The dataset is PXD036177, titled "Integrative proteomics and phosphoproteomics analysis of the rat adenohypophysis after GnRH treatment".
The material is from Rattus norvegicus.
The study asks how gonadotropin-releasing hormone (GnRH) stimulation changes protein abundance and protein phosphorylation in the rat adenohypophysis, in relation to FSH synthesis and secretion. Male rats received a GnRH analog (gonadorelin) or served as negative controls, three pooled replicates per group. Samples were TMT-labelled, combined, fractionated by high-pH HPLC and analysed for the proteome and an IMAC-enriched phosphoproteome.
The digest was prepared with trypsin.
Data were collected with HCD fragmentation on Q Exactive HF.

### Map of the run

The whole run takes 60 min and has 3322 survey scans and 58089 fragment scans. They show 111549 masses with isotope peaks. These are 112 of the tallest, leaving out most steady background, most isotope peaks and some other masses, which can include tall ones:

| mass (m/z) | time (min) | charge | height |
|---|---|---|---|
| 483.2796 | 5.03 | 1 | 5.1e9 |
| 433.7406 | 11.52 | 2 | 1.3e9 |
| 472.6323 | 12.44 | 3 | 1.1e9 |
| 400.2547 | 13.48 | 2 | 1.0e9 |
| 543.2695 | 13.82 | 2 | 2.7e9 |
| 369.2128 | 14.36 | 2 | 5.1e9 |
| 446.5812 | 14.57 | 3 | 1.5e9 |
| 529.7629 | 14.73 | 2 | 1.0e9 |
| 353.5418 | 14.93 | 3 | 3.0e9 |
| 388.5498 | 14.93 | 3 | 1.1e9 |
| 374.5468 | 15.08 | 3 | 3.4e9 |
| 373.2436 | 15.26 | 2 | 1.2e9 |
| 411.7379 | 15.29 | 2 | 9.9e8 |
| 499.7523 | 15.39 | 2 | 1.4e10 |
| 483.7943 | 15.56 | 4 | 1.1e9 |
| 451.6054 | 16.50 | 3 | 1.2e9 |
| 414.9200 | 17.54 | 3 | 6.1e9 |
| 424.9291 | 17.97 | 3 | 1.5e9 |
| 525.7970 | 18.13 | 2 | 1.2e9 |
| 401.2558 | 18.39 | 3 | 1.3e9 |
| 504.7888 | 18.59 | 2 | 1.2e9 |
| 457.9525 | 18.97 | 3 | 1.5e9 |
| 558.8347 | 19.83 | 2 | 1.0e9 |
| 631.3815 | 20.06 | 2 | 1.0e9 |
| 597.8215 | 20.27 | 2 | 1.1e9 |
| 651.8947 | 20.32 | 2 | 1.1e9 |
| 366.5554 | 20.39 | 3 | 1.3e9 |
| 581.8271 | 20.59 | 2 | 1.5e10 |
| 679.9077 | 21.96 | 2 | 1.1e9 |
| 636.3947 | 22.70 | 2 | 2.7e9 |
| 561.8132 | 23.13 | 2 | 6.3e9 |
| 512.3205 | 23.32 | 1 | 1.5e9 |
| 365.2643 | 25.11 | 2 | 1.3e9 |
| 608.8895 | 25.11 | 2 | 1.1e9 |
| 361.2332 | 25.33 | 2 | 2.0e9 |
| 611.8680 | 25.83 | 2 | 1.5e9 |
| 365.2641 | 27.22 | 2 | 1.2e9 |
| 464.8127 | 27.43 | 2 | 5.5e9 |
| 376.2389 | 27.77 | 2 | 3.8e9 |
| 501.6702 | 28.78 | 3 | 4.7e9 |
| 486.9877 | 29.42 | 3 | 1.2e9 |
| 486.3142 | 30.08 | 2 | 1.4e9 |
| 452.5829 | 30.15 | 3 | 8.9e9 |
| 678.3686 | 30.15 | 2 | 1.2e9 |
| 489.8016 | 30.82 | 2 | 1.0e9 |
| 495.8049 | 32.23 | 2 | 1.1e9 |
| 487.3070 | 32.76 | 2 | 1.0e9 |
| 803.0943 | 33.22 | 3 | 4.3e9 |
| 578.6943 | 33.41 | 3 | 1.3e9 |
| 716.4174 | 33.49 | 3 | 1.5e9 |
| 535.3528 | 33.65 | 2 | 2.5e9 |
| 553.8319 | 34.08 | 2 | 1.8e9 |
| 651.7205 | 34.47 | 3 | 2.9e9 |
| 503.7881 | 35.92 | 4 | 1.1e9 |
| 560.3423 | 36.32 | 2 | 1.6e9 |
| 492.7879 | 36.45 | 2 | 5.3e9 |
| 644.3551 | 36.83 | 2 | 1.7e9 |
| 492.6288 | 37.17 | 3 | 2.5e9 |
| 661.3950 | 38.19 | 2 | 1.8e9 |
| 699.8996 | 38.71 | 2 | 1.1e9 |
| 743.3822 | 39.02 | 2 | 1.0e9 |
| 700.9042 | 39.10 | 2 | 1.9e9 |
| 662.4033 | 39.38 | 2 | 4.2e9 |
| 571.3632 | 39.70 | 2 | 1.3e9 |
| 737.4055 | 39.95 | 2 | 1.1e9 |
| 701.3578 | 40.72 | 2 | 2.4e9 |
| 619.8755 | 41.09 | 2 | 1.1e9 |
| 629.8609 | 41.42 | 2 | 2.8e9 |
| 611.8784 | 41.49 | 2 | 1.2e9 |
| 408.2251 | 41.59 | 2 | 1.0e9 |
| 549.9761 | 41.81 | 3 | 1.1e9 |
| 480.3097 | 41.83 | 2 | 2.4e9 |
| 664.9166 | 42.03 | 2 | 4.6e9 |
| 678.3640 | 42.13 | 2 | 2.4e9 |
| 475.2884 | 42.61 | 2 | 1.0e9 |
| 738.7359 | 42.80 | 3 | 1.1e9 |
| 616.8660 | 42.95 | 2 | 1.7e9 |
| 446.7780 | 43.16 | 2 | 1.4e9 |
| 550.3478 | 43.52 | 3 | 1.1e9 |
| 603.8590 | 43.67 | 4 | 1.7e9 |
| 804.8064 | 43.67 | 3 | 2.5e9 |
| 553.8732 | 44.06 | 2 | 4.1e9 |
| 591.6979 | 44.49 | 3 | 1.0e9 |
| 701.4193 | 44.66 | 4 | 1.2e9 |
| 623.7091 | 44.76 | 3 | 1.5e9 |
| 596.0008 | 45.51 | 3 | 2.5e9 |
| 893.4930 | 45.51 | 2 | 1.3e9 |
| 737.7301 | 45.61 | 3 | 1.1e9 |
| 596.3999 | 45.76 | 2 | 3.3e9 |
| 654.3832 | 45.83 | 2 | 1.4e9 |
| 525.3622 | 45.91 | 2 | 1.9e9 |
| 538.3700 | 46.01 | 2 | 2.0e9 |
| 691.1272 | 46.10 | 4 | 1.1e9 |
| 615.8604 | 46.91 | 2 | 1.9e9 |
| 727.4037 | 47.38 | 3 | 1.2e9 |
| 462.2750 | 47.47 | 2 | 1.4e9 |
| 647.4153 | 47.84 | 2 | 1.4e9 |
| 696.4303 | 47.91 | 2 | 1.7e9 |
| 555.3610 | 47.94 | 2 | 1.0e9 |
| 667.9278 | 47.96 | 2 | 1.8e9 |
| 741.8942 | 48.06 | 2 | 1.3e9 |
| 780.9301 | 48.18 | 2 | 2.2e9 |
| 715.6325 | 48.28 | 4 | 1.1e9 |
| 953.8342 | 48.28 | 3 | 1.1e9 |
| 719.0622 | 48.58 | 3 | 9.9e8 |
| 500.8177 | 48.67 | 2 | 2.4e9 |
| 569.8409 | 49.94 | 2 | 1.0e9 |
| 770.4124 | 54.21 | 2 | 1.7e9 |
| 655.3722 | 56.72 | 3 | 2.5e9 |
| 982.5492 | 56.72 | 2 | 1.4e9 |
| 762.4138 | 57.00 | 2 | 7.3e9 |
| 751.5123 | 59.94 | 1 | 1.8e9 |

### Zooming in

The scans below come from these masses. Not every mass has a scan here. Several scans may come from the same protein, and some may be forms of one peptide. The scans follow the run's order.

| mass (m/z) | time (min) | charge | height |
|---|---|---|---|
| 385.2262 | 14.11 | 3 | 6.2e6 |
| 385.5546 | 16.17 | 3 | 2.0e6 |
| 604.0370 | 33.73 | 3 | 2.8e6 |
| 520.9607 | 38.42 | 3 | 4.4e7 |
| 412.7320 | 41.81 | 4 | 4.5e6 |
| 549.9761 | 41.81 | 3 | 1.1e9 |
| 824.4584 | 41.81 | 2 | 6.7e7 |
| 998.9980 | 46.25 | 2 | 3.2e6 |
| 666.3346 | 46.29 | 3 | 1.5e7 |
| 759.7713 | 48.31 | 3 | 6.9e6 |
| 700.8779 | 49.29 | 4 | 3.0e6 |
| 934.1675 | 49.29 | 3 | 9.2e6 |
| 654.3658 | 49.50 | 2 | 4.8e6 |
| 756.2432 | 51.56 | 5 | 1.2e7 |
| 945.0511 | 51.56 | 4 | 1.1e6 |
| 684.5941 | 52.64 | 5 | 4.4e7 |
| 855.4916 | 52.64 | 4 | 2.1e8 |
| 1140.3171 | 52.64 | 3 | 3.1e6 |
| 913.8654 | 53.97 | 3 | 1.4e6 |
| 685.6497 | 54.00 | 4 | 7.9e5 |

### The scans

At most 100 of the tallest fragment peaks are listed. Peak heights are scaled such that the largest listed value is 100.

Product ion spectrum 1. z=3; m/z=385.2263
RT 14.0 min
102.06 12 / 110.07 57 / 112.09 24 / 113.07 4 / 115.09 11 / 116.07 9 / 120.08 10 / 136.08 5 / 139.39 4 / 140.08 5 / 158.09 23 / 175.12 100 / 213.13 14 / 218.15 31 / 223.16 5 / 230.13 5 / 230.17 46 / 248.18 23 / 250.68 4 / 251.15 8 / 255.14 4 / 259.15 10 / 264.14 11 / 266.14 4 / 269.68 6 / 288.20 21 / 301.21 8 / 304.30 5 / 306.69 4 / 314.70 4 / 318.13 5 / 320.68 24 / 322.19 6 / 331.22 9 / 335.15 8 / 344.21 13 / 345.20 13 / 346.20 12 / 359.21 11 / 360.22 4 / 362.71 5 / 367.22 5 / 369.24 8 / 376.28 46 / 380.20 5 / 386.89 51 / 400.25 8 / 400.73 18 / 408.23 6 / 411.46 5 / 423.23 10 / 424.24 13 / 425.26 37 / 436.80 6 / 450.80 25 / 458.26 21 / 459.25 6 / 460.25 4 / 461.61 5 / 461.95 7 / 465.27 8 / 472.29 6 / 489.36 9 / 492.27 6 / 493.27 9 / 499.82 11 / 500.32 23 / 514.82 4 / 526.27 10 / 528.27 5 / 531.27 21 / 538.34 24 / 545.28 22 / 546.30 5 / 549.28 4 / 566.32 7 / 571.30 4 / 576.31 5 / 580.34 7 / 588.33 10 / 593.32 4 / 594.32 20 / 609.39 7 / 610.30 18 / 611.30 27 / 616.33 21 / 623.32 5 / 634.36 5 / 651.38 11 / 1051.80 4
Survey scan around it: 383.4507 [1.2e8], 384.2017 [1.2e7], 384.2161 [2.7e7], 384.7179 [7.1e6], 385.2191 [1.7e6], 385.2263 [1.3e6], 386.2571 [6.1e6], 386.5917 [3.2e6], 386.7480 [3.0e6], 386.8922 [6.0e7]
Proposed peptide: (+229.16)-NNSAIHIR
Confidence: 99%
Also possible: nothing close
From: Ribonuclease P protein subunit p20 (Pop7, D3ZQJ2)
Peak assignments: y1 = 175.12; imm. H = 110.07; whole tag = 230.17; y3 = 425.26; imm. R-NH3 = 112.09; y4 = 538.34; y1-NH3 = 158.09; b3 = 545.28; b4 = 616.33; b2 = 458.26; y2 = 288.20; y3(2+) = 213.13; b1 = 344.21; a4 = 588.33; y5 = 609.39; AIH internal = 322.19; y4(2+) = 269.68; y3-NH3 = 408.23; b3-NH3 = 528.27

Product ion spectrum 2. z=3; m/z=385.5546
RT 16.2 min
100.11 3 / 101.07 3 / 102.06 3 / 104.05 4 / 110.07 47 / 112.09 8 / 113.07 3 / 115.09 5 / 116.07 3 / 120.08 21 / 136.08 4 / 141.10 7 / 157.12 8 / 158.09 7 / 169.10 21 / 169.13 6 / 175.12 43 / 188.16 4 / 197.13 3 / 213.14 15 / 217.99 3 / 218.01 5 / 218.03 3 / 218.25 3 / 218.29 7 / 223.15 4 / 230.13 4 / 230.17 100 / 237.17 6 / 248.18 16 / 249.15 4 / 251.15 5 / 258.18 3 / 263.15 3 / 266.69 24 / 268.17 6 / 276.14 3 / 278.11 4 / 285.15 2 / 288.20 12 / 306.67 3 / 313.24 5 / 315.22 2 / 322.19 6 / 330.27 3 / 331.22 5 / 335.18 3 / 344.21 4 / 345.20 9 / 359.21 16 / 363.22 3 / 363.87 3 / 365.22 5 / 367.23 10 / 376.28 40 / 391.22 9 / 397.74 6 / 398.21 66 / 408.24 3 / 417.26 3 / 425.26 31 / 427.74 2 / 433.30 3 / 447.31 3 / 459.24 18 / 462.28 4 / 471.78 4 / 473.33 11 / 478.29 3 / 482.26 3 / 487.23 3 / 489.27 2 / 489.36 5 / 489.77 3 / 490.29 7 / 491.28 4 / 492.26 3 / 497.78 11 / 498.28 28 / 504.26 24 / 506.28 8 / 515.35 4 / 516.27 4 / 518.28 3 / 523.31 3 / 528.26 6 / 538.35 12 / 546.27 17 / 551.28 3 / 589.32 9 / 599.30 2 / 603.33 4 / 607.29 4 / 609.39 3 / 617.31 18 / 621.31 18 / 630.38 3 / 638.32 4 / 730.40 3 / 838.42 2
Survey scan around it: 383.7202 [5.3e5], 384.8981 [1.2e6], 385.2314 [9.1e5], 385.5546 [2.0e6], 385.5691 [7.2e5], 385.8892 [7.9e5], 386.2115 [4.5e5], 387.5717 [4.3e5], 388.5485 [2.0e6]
Against scan 1, this peptide measures about 0.98 Da heavier. The peaks in common include scan 1's y1, y2, y3, y3(2+), y4 and y5. Moved by the same mass: scan 1's b1 to 345.20, b2 to 459.24, b3 to 546.27, b4 to 617.31.
Proposed peptide: (+229.16)-N(+0.98)NSAIHIR
Confidence: 60%
Also possible: (+229.16)-NN(+0.98)SAIHIR (confidence 35%)
The fragments leave the site open.
From: Ribonuclease P protein subunit p20 (Pop7, D3ZQJ2)
Peak assignments for the first candidate: whole tag = 230.17; imm. H = 110.07; y1 = 175.12; y3 = 425.26; b4 = 617.31; b2 = 459.24; b3 = 546.27; y3(2+) = 213.14; y4 = 538.35; y2 = 288.20; b1 = 345.20; a4 = 589.32; imm. R-NH3 = 112.09; y1-NH3 = 158.09; b3-H2O = 528.26; AIH internal = 322.19; a3 = 518.28; y3-NH3 = 408.24; b5 = 730.40; b7-NH3(2+) = 482.26; y5 = 609.39; b4-H2O = 599.30

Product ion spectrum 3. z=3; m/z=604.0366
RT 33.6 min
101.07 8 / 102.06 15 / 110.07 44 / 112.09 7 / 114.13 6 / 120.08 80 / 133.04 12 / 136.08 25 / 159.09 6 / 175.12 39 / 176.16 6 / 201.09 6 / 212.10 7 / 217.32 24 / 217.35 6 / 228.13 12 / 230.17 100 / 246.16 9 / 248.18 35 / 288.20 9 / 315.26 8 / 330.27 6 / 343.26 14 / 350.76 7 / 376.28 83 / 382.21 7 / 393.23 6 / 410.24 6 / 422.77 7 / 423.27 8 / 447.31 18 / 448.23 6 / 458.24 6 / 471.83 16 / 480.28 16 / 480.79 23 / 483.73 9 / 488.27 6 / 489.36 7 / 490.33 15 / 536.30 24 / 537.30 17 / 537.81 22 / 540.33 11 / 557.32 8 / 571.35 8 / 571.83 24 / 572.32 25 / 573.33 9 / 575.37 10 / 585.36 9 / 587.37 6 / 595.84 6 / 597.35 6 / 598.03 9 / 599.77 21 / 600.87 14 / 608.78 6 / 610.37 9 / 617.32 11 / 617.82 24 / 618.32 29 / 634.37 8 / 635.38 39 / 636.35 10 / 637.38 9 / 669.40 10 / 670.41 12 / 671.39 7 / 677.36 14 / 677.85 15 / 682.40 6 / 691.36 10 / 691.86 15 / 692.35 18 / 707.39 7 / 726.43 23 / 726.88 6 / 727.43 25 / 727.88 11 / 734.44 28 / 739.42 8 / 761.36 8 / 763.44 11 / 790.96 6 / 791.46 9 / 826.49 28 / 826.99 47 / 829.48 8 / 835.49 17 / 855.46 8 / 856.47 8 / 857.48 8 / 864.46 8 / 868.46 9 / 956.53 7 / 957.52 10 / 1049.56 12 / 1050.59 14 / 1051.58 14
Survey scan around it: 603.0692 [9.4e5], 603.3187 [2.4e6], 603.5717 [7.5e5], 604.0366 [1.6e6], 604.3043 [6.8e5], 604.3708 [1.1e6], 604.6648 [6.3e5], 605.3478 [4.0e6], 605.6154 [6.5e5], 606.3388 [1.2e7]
Proposed peptide: (+229.16)-IK(+229.16)IEEEYAK(+229.16)
Confidence: 99%
Also possible: nothing close
From: Growth arrest-specific protein 7 (Gas7, O55148)
Peak assignments: whole tag = 230.17; y1 = 376.28; y8(2+) = 734.44; imm. Y = 136.08; y2 = 447.31; b4(2+) = 471.83; imm. E = 102.06; b6(2+) = 600.87; b1 = 343.26; precursor-H2O(3+) = 598.03; y5 = 868.46; y3 = 610.37; a1 = 315.26; y4 = 739.42; b2(2+) = 350.76; b7(2+) = 682.40

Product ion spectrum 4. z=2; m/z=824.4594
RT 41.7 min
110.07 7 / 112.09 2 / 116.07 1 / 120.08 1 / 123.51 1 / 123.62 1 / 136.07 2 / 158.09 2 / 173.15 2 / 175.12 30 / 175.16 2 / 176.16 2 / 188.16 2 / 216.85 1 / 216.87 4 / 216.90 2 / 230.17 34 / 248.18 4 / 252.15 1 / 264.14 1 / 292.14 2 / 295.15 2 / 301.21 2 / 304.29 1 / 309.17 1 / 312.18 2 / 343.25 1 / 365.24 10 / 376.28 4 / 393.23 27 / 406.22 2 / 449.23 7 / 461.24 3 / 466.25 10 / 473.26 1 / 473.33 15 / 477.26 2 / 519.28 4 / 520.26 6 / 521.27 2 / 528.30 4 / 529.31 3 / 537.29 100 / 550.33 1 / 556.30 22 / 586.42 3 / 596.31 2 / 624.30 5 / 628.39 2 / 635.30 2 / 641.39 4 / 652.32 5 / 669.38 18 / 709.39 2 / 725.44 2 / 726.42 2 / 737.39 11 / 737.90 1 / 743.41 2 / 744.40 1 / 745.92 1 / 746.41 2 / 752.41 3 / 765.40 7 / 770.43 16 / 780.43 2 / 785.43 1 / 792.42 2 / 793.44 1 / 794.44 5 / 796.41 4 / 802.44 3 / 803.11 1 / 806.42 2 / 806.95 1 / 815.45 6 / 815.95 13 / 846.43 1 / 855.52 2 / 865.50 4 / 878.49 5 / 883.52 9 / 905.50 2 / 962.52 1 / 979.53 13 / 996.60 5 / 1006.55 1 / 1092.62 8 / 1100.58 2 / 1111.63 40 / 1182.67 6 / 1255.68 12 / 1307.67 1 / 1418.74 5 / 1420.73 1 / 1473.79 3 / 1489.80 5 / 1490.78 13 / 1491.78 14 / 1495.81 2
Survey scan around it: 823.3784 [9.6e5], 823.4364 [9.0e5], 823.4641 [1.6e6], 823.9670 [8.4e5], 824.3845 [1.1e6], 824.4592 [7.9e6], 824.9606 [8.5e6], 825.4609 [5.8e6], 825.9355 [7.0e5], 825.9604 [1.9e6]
Proposed peptide: (+229.16)-YYITIIDAPGHR
Confidence: 99%
Also possible: nothing close
From: Elongation factor 1-alpha 2 (Eef1a2, P62632)
Peak assignments: y5 = 537.29; b7 = 1111.63; whole tag = 230.17; y1 = 175.12; b1 = 393.23; b2 = 556.30; b3 = 669.38; b4 = 770.43; precursor-NH3(2+) = 815.95; y9 = 979.53; y11 = 1255.68; a1 = 365.24; y4 = 466.25; b5 = 883.52; y10 = 1092.62; imm. H = 110.07; y4-NH3 = 449.23; y7 = 765.40; precursor-H2O(2+) = 815.45; b8 = 1182.67; y5-NH3 = 520.26; b6 = 996.60; y6 = 652.32; y8 = 878.49; a3 = 641.39; a2 = 528.30; b5-H2O = 865.50; b4-H2O = 752.41; b11 = 1473.79; y2-NH3 = 295.15; y2 = 312.18; y1-NH3 = 158.09; a5 = 855.52; PGH internal = 292.14; y6-NH3 = 635.30; imm. R-NH3 = 112.09; imm. Y = 136.07

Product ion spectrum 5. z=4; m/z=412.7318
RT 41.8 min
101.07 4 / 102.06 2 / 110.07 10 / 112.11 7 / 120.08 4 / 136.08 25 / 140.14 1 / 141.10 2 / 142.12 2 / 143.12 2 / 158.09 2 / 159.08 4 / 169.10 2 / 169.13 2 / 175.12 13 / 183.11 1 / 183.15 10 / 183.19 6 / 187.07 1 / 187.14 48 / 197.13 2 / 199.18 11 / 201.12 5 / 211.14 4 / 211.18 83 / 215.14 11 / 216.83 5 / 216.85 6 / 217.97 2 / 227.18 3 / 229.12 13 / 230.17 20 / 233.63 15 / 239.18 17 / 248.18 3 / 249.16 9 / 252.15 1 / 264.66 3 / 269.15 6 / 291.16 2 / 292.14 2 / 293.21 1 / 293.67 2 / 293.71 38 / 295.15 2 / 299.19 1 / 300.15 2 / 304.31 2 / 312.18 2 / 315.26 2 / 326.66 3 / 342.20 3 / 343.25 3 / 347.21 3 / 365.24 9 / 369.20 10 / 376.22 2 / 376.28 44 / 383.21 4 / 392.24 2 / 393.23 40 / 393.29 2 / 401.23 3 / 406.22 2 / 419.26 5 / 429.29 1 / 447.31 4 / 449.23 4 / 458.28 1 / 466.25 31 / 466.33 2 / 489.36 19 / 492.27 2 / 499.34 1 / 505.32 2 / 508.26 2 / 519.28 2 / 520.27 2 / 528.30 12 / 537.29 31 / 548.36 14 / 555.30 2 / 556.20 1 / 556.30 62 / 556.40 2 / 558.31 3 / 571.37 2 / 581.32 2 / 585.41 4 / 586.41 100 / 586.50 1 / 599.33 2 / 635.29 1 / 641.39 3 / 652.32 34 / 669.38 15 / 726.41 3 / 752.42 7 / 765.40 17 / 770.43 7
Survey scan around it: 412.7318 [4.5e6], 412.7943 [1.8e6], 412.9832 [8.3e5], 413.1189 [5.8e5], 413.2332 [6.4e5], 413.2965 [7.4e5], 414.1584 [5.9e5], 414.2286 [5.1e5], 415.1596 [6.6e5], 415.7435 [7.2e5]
Same neutral mass as scan 4, at another charge and at about the same time. Shared peaks include that scan's b3, b4, y1, y2, y4, y5, y6 and y7.
Proposed peptide: (+229.16)-YYITIIDAPGHR
Confidence: 99%
Also possible: nothing close
From: Elongation factor 1-alpha 2 (Eef1a2, P62632)
Peak assignments: b2 = 556.30; b1 = 393.23; y6 = 652.32; y4 = 466.25; y5 = 537.29; imm. Y = 136.08; whole tag = 230.17; y7 = 765.40; y4(2+) = 233.63; b3 = 669.38; y1 = 175.12; a2 = 528.30; y3 = 369.20; imm. H = 110.07; a1 = 365.24; b4 = 770.43; b4-H2O = 752.42; y5(2+) = 269.15; y7(2+) = 383.21; y4-NH3 = 449.23; a3 = 641.39; IID internal = 342.20; y6(2+) = 326.66; y2 = 312.18; IDA internal = 300.15; y1-NH3 = 158.09; y5-NH3 = 520.27; PGH internal = 292.14; y2-NH3 = 295.15; y6-NH3 = 635.29

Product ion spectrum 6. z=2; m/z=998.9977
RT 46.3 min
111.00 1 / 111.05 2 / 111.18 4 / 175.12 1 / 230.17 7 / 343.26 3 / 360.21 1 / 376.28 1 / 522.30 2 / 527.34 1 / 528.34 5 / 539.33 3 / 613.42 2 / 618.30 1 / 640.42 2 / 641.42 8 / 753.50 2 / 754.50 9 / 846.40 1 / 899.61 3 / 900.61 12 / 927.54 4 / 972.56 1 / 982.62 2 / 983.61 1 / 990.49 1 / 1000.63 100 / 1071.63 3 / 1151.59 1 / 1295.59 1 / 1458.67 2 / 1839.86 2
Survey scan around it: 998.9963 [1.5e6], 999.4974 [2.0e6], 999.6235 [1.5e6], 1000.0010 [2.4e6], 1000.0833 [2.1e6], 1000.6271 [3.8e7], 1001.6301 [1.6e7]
Proposed peptide: (+229.16)-PMC(+57.02)VESFSQYPPLGR
Confidence: 90%
Also possible: nothing close
From: Elongation factor 1-alpha 2 (Eef1a2, P62632)
Peak assignments: whole tag = 230.17; y5 = 539.33; y5-NH3 = 522.30; b10 = 1458.67; precursor-NH3(2+) = 990.49; y1 = 175.12; b9 = 1295.59; b3 = 618.30; y10 = 1151.59

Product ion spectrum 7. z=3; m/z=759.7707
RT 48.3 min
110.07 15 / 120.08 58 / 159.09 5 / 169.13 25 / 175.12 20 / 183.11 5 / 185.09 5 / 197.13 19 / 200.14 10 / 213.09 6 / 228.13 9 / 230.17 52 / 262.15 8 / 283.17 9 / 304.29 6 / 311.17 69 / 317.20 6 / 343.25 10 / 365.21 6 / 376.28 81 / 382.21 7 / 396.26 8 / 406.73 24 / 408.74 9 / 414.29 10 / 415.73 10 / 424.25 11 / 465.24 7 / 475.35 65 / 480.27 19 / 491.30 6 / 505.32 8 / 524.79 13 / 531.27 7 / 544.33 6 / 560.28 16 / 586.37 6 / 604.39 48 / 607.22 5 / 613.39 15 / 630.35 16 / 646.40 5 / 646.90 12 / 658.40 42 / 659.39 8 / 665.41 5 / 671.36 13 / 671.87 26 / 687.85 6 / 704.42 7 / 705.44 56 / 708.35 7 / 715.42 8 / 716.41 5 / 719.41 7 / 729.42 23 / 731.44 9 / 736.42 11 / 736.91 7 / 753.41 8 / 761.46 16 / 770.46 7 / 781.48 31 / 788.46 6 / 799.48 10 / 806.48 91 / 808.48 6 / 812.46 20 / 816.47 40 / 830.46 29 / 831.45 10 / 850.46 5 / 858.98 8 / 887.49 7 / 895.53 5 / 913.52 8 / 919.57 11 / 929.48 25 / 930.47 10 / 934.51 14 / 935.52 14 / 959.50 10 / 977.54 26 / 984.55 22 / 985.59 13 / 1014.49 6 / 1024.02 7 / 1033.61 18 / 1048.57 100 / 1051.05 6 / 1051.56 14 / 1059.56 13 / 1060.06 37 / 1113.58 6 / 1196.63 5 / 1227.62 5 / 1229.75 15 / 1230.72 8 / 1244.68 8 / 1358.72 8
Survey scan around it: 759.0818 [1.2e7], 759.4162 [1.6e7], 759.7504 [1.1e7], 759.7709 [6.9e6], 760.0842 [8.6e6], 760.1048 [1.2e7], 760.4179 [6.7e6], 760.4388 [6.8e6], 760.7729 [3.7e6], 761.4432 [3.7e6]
Proposed peptide: (+229.16)-P(+15.99)GMVVTFAPVNITTEVK(+229.16)
Confidence: 70%
Also possible: (+229.16)-PGM(+15.99)VVTFAPVNITTEVK(+229.16) (confidence 30%)
The fragments leave the site open.
From: Elongation factor 1-alpha 2 (Eef1a2, P62632)
Peak assignments for the first candidate: b8 = 1048.57; y5 = 806.48; y1 = 376.28; PVN internal = 311.17; y2 = 475.35; imm. F = 120.08; y4 = 705.44; whole tag = 230.17; y3 = 604.39; b6 = 830.46; b7 = 977.54; PV-CO internal = 169.13; b5 = 729.42; b6-H2O = 812.46; PV internal = 197.13; y7 = 1033.61; b4 = 630.35; PVNI internal = 424.25; y6 = 919.57; NI-CO internal = 200.14; NI internal = 228.13; y11-H2O(2+) = 715.42; y3-H2O = 586.37

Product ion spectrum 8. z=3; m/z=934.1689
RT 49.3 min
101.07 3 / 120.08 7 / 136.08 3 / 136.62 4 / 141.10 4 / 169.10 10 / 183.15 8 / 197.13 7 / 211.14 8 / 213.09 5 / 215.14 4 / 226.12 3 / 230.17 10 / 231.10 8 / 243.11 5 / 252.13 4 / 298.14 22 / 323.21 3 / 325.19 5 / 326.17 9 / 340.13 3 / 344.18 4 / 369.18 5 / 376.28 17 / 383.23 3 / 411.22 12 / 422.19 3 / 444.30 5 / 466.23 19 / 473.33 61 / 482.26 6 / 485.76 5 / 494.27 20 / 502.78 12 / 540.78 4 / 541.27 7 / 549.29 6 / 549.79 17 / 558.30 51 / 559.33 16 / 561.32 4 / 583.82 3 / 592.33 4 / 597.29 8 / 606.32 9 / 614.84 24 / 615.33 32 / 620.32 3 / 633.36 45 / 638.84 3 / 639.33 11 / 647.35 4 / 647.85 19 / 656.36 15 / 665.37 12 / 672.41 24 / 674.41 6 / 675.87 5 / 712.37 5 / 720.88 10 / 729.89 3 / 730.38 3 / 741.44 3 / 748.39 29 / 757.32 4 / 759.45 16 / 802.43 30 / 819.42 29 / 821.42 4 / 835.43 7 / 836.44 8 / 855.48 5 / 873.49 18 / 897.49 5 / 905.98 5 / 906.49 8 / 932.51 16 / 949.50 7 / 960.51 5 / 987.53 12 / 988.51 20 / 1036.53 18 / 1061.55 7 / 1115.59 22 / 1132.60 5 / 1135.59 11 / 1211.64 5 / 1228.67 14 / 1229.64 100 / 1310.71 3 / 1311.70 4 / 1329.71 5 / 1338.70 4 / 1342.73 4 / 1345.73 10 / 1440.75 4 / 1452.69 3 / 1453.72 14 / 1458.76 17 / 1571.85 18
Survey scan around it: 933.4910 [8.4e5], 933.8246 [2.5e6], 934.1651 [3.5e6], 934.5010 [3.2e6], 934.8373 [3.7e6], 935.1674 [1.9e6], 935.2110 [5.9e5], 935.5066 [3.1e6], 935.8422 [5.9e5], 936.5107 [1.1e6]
Proposed peptide: (+229.16)-TLDLSNNQLTEIPAELADC(+57.02)PK(+229.16)
Confidence: 99%
Also possible: nothing close
From: Leucine rich repeat containing 47 (Lrrc47, F1LT49)
Peak assignments: y9 = 1229.64; y2 = 473.33; y3 = 633.36; y4 = 748.39; y5 = 819.42; b4 = 672.41; b8 = 1115.59; PAE internal = 298.14; b12 = 1571.85; b6 = 873.49; b11 = 1458.76; y1 = 376.28; y6 = 932.51; b5 = 759.45; b3 = 559.33; b9 = 1228.67; b7 = 987.53; EIPA internal = 411.22; PA internal = 169.10; whole tag = 230.17; y9-H2O(2+) = 606.32; LTE-H2O internal = 326.17; IP-CO internal = 183.15; TE internal = 231.10; PAELAD internal = 597.29; IP internal = 211.14; LT-H2O internal = 197.13; y7 = 1061.55; PAELA internal = 482.26; NQ internal = 243.11; b9-NH3 = 1211.64; b2 = 444.30; TE-H2O internal = 213.09; b6-H2O = 855.48; y8 = 1132.60; PA-CO internal = 141.10; y10 = 1342.73; b11-H2O = 1440.75; LTE internal = 344.18; LT internal = 215.14; b5-H2O = 741.44; y4-H2O = 730.38; imm. Q = 101.07

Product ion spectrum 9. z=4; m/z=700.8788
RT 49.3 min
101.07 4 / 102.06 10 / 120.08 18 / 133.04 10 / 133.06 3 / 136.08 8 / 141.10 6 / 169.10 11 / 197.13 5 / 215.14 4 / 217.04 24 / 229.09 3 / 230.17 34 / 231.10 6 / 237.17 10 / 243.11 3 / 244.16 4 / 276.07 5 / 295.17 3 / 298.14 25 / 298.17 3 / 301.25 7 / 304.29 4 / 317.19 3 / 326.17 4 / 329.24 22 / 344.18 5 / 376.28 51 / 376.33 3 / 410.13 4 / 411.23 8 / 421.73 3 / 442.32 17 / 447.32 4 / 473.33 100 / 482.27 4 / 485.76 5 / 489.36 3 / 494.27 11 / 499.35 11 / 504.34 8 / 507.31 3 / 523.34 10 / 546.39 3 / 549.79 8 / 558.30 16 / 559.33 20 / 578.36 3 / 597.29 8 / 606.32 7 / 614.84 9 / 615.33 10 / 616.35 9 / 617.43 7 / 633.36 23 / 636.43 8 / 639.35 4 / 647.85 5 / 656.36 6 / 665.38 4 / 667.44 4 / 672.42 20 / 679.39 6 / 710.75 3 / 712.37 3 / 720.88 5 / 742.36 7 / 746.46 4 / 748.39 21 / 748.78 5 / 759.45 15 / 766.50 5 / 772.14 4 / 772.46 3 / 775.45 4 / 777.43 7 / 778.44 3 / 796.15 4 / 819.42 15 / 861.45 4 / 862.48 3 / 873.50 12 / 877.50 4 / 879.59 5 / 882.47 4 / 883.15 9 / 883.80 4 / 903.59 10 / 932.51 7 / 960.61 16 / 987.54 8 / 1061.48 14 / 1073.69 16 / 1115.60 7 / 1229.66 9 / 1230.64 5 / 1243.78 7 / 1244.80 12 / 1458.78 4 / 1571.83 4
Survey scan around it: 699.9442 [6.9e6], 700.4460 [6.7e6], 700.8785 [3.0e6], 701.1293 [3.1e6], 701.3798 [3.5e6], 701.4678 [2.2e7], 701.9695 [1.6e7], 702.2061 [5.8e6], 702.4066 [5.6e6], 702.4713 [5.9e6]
The same neutral mass as scan 8, at another charge and at about the same time. The peaks in common include that scan's b12, y1, y2, y3, y4, y5, y6 and y9.
Proposed peptide: (+229.16)-TLDLSNNQLTEIPAELADC(+57.02)PK(+229.16)
Confidence: 99%
Also possible: nothing close
From: Leucine rich repeat containing 47 (Lrrc47, F1LT49)
Peak assignments: y2 = 473.33; y1 = 376.28; whole tag = 230.17; PAE internal = 298.14; y3 = 633.36; y4 = 748.39; b3 = 559.33; b4 = 672.42; b5 = 759.45; y5 = 819.42; b6 = 873.50; y2(2+) = 237.17; y9(2+) = 615.33; imm. E = 102.06; imm. C(cam) = 133.04; y9 = 1229.66; PAELAD internal = 597.29; b7 = 987.54; EIPA internal = 411.23; y9-H2O(2+) = 606.32; y6 = 932.51; b8 = 1115.60; LTE internal = 344.18; LTE-H2O internal = 326.17; imm. Q = 101.07; b12 = 1571.83; PAELA internal = 482.27; b11 = 1458.78; y3(2+) = 317.19
Probable co-eluting peptide: (+229.16)-VLGPAVIFK(+229.16), charge 2, m/z 701.47; its peaks: b2 = 442.32; b3 = 499.35; y3 = 636.43; b5 = 667.44; b6 = 766.50; b7 = 879.59; y6 = 903.59; y7 = 960.61

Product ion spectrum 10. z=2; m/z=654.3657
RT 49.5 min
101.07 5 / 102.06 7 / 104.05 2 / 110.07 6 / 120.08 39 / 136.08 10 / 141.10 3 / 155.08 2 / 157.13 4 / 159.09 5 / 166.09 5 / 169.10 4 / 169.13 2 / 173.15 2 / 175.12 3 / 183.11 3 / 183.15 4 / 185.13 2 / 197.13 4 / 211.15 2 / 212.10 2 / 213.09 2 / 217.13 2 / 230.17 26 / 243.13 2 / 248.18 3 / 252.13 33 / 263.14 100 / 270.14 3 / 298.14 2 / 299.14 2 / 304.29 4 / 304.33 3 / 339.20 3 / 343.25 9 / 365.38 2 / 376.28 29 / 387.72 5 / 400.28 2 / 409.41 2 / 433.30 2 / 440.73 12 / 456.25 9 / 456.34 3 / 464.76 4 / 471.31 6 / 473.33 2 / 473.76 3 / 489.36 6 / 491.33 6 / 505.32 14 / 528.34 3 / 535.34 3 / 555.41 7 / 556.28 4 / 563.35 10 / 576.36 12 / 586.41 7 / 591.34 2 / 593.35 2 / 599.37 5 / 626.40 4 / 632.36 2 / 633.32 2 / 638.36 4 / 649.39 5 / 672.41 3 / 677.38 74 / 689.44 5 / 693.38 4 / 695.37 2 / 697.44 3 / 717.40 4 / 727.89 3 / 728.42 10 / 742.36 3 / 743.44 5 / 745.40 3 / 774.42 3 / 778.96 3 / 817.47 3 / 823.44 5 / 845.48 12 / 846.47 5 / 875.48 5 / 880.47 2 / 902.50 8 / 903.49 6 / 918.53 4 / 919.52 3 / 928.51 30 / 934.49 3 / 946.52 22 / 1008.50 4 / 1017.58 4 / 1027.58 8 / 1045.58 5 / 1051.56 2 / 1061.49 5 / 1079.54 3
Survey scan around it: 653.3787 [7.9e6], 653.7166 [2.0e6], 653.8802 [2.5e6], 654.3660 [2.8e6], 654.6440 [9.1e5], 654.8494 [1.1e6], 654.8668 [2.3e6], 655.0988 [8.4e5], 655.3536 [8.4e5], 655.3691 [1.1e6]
Proposed peptide: (+229.16)-IGYNPATVPF
Confidence: 99%
Also possible: nothing close
From: Elongation factor 1-alpha 2 (Eef1a2, P62632)
Peak assignments: y2 = 263.14; b4 = 677.38; imm. F = 120.08; PAT-H2O internal = 252.13; b7-H2O = 928.51; whole tag = 230.17; b7 = 946.52; b6 = 845.48; b3 = 563.35; imm. Y = 136.08; b1 = 343.25; b8-H2O = 1027.58; b8 = 1045.58; y1 = 166.09; a4 = 649.39; VP internal = 197.13; a7 = 918.53; PA internal = 169.10; PA-CO internal = 141.10; PAT internal = 270.14; b5 = 774.42; a3 = 535.34; y7 = 745.40; NP internal = 212.10; b2 = 400.28; VP-CO internal = 169.13

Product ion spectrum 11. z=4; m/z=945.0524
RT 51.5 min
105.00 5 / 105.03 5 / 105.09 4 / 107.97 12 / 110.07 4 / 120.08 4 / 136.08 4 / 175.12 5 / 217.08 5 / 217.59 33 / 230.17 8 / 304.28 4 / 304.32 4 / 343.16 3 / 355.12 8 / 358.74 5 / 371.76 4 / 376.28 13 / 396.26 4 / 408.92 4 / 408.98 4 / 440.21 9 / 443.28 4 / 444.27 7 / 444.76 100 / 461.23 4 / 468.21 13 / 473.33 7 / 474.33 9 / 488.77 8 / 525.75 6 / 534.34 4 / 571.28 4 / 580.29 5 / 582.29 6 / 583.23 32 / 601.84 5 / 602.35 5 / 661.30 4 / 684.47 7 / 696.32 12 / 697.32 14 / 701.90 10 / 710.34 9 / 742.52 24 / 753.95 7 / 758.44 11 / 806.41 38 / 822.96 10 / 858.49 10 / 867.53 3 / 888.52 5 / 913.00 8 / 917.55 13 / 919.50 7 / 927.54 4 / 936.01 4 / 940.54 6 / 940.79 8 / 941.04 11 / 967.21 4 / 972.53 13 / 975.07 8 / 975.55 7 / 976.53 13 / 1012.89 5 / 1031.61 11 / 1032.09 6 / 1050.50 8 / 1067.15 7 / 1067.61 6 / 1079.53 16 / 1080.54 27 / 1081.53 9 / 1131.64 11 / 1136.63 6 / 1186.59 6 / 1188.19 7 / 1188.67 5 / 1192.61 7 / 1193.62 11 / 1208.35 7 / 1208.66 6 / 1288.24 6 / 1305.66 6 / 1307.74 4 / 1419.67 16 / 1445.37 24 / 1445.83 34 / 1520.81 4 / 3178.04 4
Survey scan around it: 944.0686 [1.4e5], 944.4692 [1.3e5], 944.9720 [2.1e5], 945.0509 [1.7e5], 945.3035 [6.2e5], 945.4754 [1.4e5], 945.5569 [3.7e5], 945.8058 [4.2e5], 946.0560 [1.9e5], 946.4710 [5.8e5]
Proposed peptide: (+229.16)-K(+229.16)EGN(+0.98)ASGVSLLEALDTILPPTRPTDK(+229.16)PLR
Confidence: 90%
Also possible: nothing close
From: Elongation factor 1-alpha 2 (Eef1a2, P62632)
Peak assignments: b4(2+) = 444.76; y4 = 742.52; y14(2+) = 917.55; b15(2+) = 972.53; b11(2+) = 758.44; y16(2+) = 1031.61; precursor-NH3(4+) isotope = 941.04; y18(2+) = 1131.64; b12(2+) = 822.96; b13(2+) = 858.49; b10(2+) = 701.90; y15(2+) = 975.07; whole tag = 230.17; precursor-NH3(4+) = 940.79; y11(2+) = 753.95; y19(2+) = 1188.19; y17(2+) = 1067.15; b23(3+) = 940.54; y21(2+) = 1288.24; b4 = 888.52; b2(2+) = 358.74; b8(2+) isotope = 602.35; b8(2+) = 601.84; y1 = 175.12; y4(2+) = 371.76

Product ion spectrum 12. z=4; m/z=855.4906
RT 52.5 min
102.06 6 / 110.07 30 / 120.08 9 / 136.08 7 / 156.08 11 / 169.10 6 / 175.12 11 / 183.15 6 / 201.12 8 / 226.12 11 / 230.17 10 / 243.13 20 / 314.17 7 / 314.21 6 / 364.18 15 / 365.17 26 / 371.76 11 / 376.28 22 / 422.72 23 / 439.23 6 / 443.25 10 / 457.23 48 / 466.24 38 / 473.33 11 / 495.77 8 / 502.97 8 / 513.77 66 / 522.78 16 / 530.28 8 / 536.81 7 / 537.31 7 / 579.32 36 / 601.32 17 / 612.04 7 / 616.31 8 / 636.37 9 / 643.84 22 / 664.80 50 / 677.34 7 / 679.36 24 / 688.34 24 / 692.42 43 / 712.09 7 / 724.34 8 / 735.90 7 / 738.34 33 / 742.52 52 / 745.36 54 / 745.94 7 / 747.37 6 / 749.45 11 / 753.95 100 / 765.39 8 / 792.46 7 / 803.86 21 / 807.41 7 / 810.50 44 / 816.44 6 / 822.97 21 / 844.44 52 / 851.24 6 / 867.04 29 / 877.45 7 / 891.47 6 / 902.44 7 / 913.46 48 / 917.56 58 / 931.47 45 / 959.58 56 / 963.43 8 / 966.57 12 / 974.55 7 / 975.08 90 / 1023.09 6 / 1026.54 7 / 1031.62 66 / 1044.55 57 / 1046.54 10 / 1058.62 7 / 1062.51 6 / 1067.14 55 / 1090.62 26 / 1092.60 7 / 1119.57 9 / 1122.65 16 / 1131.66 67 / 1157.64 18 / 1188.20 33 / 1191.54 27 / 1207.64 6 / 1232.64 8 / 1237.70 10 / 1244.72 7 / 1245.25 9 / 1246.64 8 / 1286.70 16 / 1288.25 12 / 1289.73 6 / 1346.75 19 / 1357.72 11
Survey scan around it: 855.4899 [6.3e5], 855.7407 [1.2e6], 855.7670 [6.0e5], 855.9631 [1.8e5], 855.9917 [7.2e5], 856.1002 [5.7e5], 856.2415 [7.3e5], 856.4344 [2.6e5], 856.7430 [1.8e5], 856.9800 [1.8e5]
Relative to scan 11, the neutral mass is about 358.25 Da lighter. The peaks in common include that scan's y11(2+), y14(2+), y15(2+), y16(2+), y17(2+), y18(2+), y19(2+) and y21(2+). Moved by the same mass: scan 11's b4 to 530.28 (b3 here).
Proposed peptide: (+229.16)-EGNASGVSLLEALDTILPPTRPTDK(+229.16)PLR
Confidence: 99%
Also possible: nothing close
From: Elongation factor 1-alpha 2 (Eef1a2, P62632)
Peak assignments: y11(2+) = 753.95; y15(2+) = 975.08; y18(2+) = 1131.66; y16(2+) = 1031.62; y14(2+) = 917.56; b9 = 1044.55; y17(2+) = 1067.14; b6 = 745.36; b7 = 844.44; y4 = 742.52; b8-H2O = 913.46; b8 = 931.47; y12(2+) = 810.50; y19(2+) = 1188.20; y13(2+) = 867.04; b5 = 688.34; LE internal = 243.13; b10 = 1157.64; b4 = 601.32; y18-H2O(2+) = 1122.65; b11 = 1286.70; y21(2+) = 1288.25; y15-NH3(2+) = 966.57; y4(2+) = 371.76; y1 = 175.12; b12 = 1357.72; SLLE internal = 443.25; whole tag = 230.17; y11(3+) = 502.97; SL internal = 201.12; b3 = 530.28; y17-NH3(2+) = 1058.62; b9-H2O = 1026.54; y14(3+) = 612.04; y19(3+) = 792.46; LEA internal = 314.17; SLL internal = 314.21; y16-NH3(2+) = 1023.09; a7 = 816.44; precursor-NH3(4+) = 851.24; imm. E = 102.06
Probable co-eluting peptide: (+229.16)-GDVDMSEVEHFMPILMEK(+229.16), charge 3, m/z 855.77; its peaks: y1 = 376.28; b4 = 616.31; y3 = 636.37; y4 = 749.45; y6 = 959.58; b7 = 963.43; b8 = 1062.51; y7 = 1090.62; b9 = 1191.54

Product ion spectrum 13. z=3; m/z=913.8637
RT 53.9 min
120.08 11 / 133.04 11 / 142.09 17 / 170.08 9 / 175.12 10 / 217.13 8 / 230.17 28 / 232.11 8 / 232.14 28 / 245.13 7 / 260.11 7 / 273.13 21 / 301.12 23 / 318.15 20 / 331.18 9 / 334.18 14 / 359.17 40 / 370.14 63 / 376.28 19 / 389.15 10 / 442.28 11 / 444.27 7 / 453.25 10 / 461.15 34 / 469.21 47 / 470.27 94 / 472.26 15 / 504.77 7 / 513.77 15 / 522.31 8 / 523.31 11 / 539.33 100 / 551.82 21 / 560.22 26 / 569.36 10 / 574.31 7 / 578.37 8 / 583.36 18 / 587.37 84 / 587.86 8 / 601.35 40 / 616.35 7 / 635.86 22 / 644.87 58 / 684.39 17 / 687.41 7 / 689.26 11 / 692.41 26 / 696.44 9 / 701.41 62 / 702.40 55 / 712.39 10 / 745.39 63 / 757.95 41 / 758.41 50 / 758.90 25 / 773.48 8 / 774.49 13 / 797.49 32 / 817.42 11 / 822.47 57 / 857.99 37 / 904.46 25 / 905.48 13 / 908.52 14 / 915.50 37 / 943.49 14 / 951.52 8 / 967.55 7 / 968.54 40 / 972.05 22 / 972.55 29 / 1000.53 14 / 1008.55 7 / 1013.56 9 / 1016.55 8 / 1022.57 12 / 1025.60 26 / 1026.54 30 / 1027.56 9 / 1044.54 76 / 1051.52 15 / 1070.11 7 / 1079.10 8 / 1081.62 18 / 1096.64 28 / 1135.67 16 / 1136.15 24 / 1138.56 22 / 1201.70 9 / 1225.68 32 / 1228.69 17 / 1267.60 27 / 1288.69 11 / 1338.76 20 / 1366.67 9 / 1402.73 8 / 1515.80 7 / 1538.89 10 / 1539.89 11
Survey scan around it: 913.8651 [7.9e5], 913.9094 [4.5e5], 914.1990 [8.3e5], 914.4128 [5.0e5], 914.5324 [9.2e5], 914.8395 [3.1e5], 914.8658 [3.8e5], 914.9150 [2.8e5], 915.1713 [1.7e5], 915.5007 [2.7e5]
Proposed peptide: (+229.16)-K(+229.16)EGNASGVSLLEALDTILPPTR
Confidence: 99%
Also possible: nothing close
From: Elongation factor 1-alpha 2 (Eef1a2, P62632)
Peak assignments: y4 = 470.27; b10(2+) = 701.41; b9(2+) = 644.87; b12(2+) = 822.47; b11(2+) = 757.95; b8(2+) = 601.35; b13(2+) = 857.99; y7 = 797.49; y11 = 1225.68; b15(2+) isotope = 972.55; whole tag = 230.17; y10 = 1096.64; y9 = 1025.60; b10-H2O(2+) = 692.41; b15(2+) = 972.05; b9-H2O(2+) = 635.86; b7(2+) = 551.82; y12 = 1338.76; y5 = 583.36; b18(2+) = 1135.67; b16(2+) = 1022.57; b6(2+) = 523.31; y14 isotope = 1539.89; y4-NH3 = 453.25; y1 = 175.12; y14 = 1538.89; b16-H2O(2+) = 1013.56; y6 = 696.44; b8 = 1201.70; b17-H2O(2+) = 1070.11; b4(2+) = 444.27

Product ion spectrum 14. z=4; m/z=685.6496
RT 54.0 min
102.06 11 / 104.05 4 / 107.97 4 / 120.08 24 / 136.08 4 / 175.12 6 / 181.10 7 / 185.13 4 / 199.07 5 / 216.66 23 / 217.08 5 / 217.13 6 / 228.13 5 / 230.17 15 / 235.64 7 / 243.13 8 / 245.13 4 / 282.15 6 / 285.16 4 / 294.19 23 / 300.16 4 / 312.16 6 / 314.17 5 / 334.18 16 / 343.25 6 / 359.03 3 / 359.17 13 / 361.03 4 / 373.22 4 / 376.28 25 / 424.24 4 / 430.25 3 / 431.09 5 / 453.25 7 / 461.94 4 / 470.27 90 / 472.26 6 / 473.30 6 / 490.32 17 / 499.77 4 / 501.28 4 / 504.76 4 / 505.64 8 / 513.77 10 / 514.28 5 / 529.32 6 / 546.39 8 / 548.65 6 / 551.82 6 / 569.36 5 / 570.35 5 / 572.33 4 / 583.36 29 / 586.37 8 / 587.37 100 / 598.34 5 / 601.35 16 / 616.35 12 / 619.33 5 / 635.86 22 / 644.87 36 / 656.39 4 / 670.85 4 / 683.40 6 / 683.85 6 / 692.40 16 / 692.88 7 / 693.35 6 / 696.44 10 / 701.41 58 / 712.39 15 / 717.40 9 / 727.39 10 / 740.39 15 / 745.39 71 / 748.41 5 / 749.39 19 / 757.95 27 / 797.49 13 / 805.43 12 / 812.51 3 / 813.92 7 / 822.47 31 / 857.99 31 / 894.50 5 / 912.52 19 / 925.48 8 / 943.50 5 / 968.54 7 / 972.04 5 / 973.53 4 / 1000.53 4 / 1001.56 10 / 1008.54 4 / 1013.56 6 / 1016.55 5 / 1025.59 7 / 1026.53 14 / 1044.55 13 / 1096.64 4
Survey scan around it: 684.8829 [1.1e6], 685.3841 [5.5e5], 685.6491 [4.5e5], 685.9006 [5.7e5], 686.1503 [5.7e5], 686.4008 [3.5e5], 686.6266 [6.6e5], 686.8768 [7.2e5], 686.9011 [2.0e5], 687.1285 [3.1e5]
The same neutral mass as scan 13, in a different charge state and at about the same time. The peaks in common include scan 13's b13(2+), b15(2+), y1, y4, y5, y6, y7 and y10.
Proposed peptide: (+229.16)-K(+229.16)EGNASGVSLLEALDTILPPTR
Confidence: 99%
Also possible: nothing close
From: Elongation factor 1-alpha 2 (Eef1a2, P62632)
Peak assignments: y4 = 470.27; b10(2+) = 701.41; b9(2+) = 644.87; b12(2+) = 822.47; b13(2+) = 857.99; y5 = 583.36; b11(2+) = 757.95; b9-H2O(2+) = 635.86; y8 = 912.52; b8(2+) = 601.35; b10-H2O(2+) = 692.40; whole tag = 230.17; y7 = 797.49; imm. E = 102.06; y6 = 696.44; y4-NH3 = 453.25; y4(2+) = 235.64; b16-H2O(2+) = 1013.56; b7(2+) = 551.82; y1 = 175.12; y8-H2O = 894.50; b15(2+) = 972.04; LEA internal = 314.17; y10 = 1096.64; y3 = 373.22; ALD internal = 300.16

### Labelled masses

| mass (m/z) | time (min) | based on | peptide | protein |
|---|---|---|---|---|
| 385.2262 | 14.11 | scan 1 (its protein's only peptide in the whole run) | (+229.16)-NNSAIHIR | Pop7 (rests on one peptide) |
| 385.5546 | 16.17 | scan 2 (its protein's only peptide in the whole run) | (+229.16)-N(+0.98)NSAIHIR (site uncertain) | Pop7 (rests on one peptide) |
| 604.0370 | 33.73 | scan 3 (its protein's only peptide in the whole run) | (+229.16)-IK(+229.16)IEEEYAK(+229.16) | Gas7 (rests on one peptide) |
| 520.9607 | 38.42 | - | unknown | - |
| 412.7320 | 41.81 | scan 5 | (+229.16)-YYITIIDAPGHR | Eef1a2 |
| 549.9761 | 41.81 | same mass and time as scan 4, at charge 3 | (+229.16)-YYITIIDAPGHR | Eef1a2 |
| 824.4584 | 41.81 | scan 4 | (+229.16)-YYITIIDAPGHR | Eef1a2 |
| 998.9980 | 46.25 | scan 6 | (+229.16)-PMC(+57.02)VESFSQYPPLGR | Eef1a2 |
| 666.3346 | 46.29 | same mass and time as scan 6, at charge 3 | (+229.16)-PMC(+57.02)VESFSQYPPLGR | Eef1a2 |
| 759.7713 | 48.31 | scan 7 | (+229.16)-P(+15.99)GMVVTFAPVNITTEVK(+229.16) (site uncertain) | Eef1a2 |
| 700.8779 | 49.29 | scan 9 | (+229.16)-TLDLSNNQLTEIPAELADC(+57.02)PK(+229.16) | Lrrc47 |
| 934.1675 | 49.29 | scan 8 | (+229.16)-TLDLSNNQLTEIPAELADC(+57.02)PK(+229.16) | Lrrc47 |
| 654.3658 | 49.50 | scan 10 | (+229.16)-IGYNPATVPF | Eef1a2 |
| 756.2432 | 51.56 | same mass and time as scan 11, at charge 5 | (+229.16)-K(+229.16)EGN(+0.98)ASGVSLLEALDTILPPTRPTDK(+229.16)PLR | Eef1a2 |
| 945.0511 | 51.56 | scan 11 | (+229.16)-K(+229.16)EGN(+0.98)ASGVSLLEALDTILPPTRPTDK(+229.16)PLR | Eef1a2 |
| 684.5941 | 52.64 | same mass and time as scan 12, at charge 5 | (+229.16)-EGNASGVSLLEALDTILPPTRPTDK(+229.16)PLR | Eef1a2 |
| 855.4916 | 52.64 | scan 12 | (+229.16)-EGNASGVSLLEALDTILPPTRPTDK(+229.16)PLR | Eef1a2 |
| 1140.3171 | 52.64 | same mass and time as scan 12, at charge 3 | (+229.16)-EGNASGVSLLEALDTILPPTRPTDK(+229.16)PLR | Eef1a2 |
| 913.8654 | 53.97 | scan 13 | (+229.16)-K(+229.16)EGNASGVSLLEALDTILPPTR | Eef1a2 |
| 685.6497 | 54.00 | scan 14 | (+229.16)-K(+229.16)EGNASGVSLLEALDTILPPTR | Eef1a2 |

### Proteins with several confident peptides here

- Scans 4, 5, 6, 7, 10, 11, 12, 13 and 14: 7 peptides of Elongation factor 1-alpha 2 (Eef1a2, P62632). These scans cover residues 85-96, 181-190, 219-247, 274-290 and 409-423 of its 463 residues.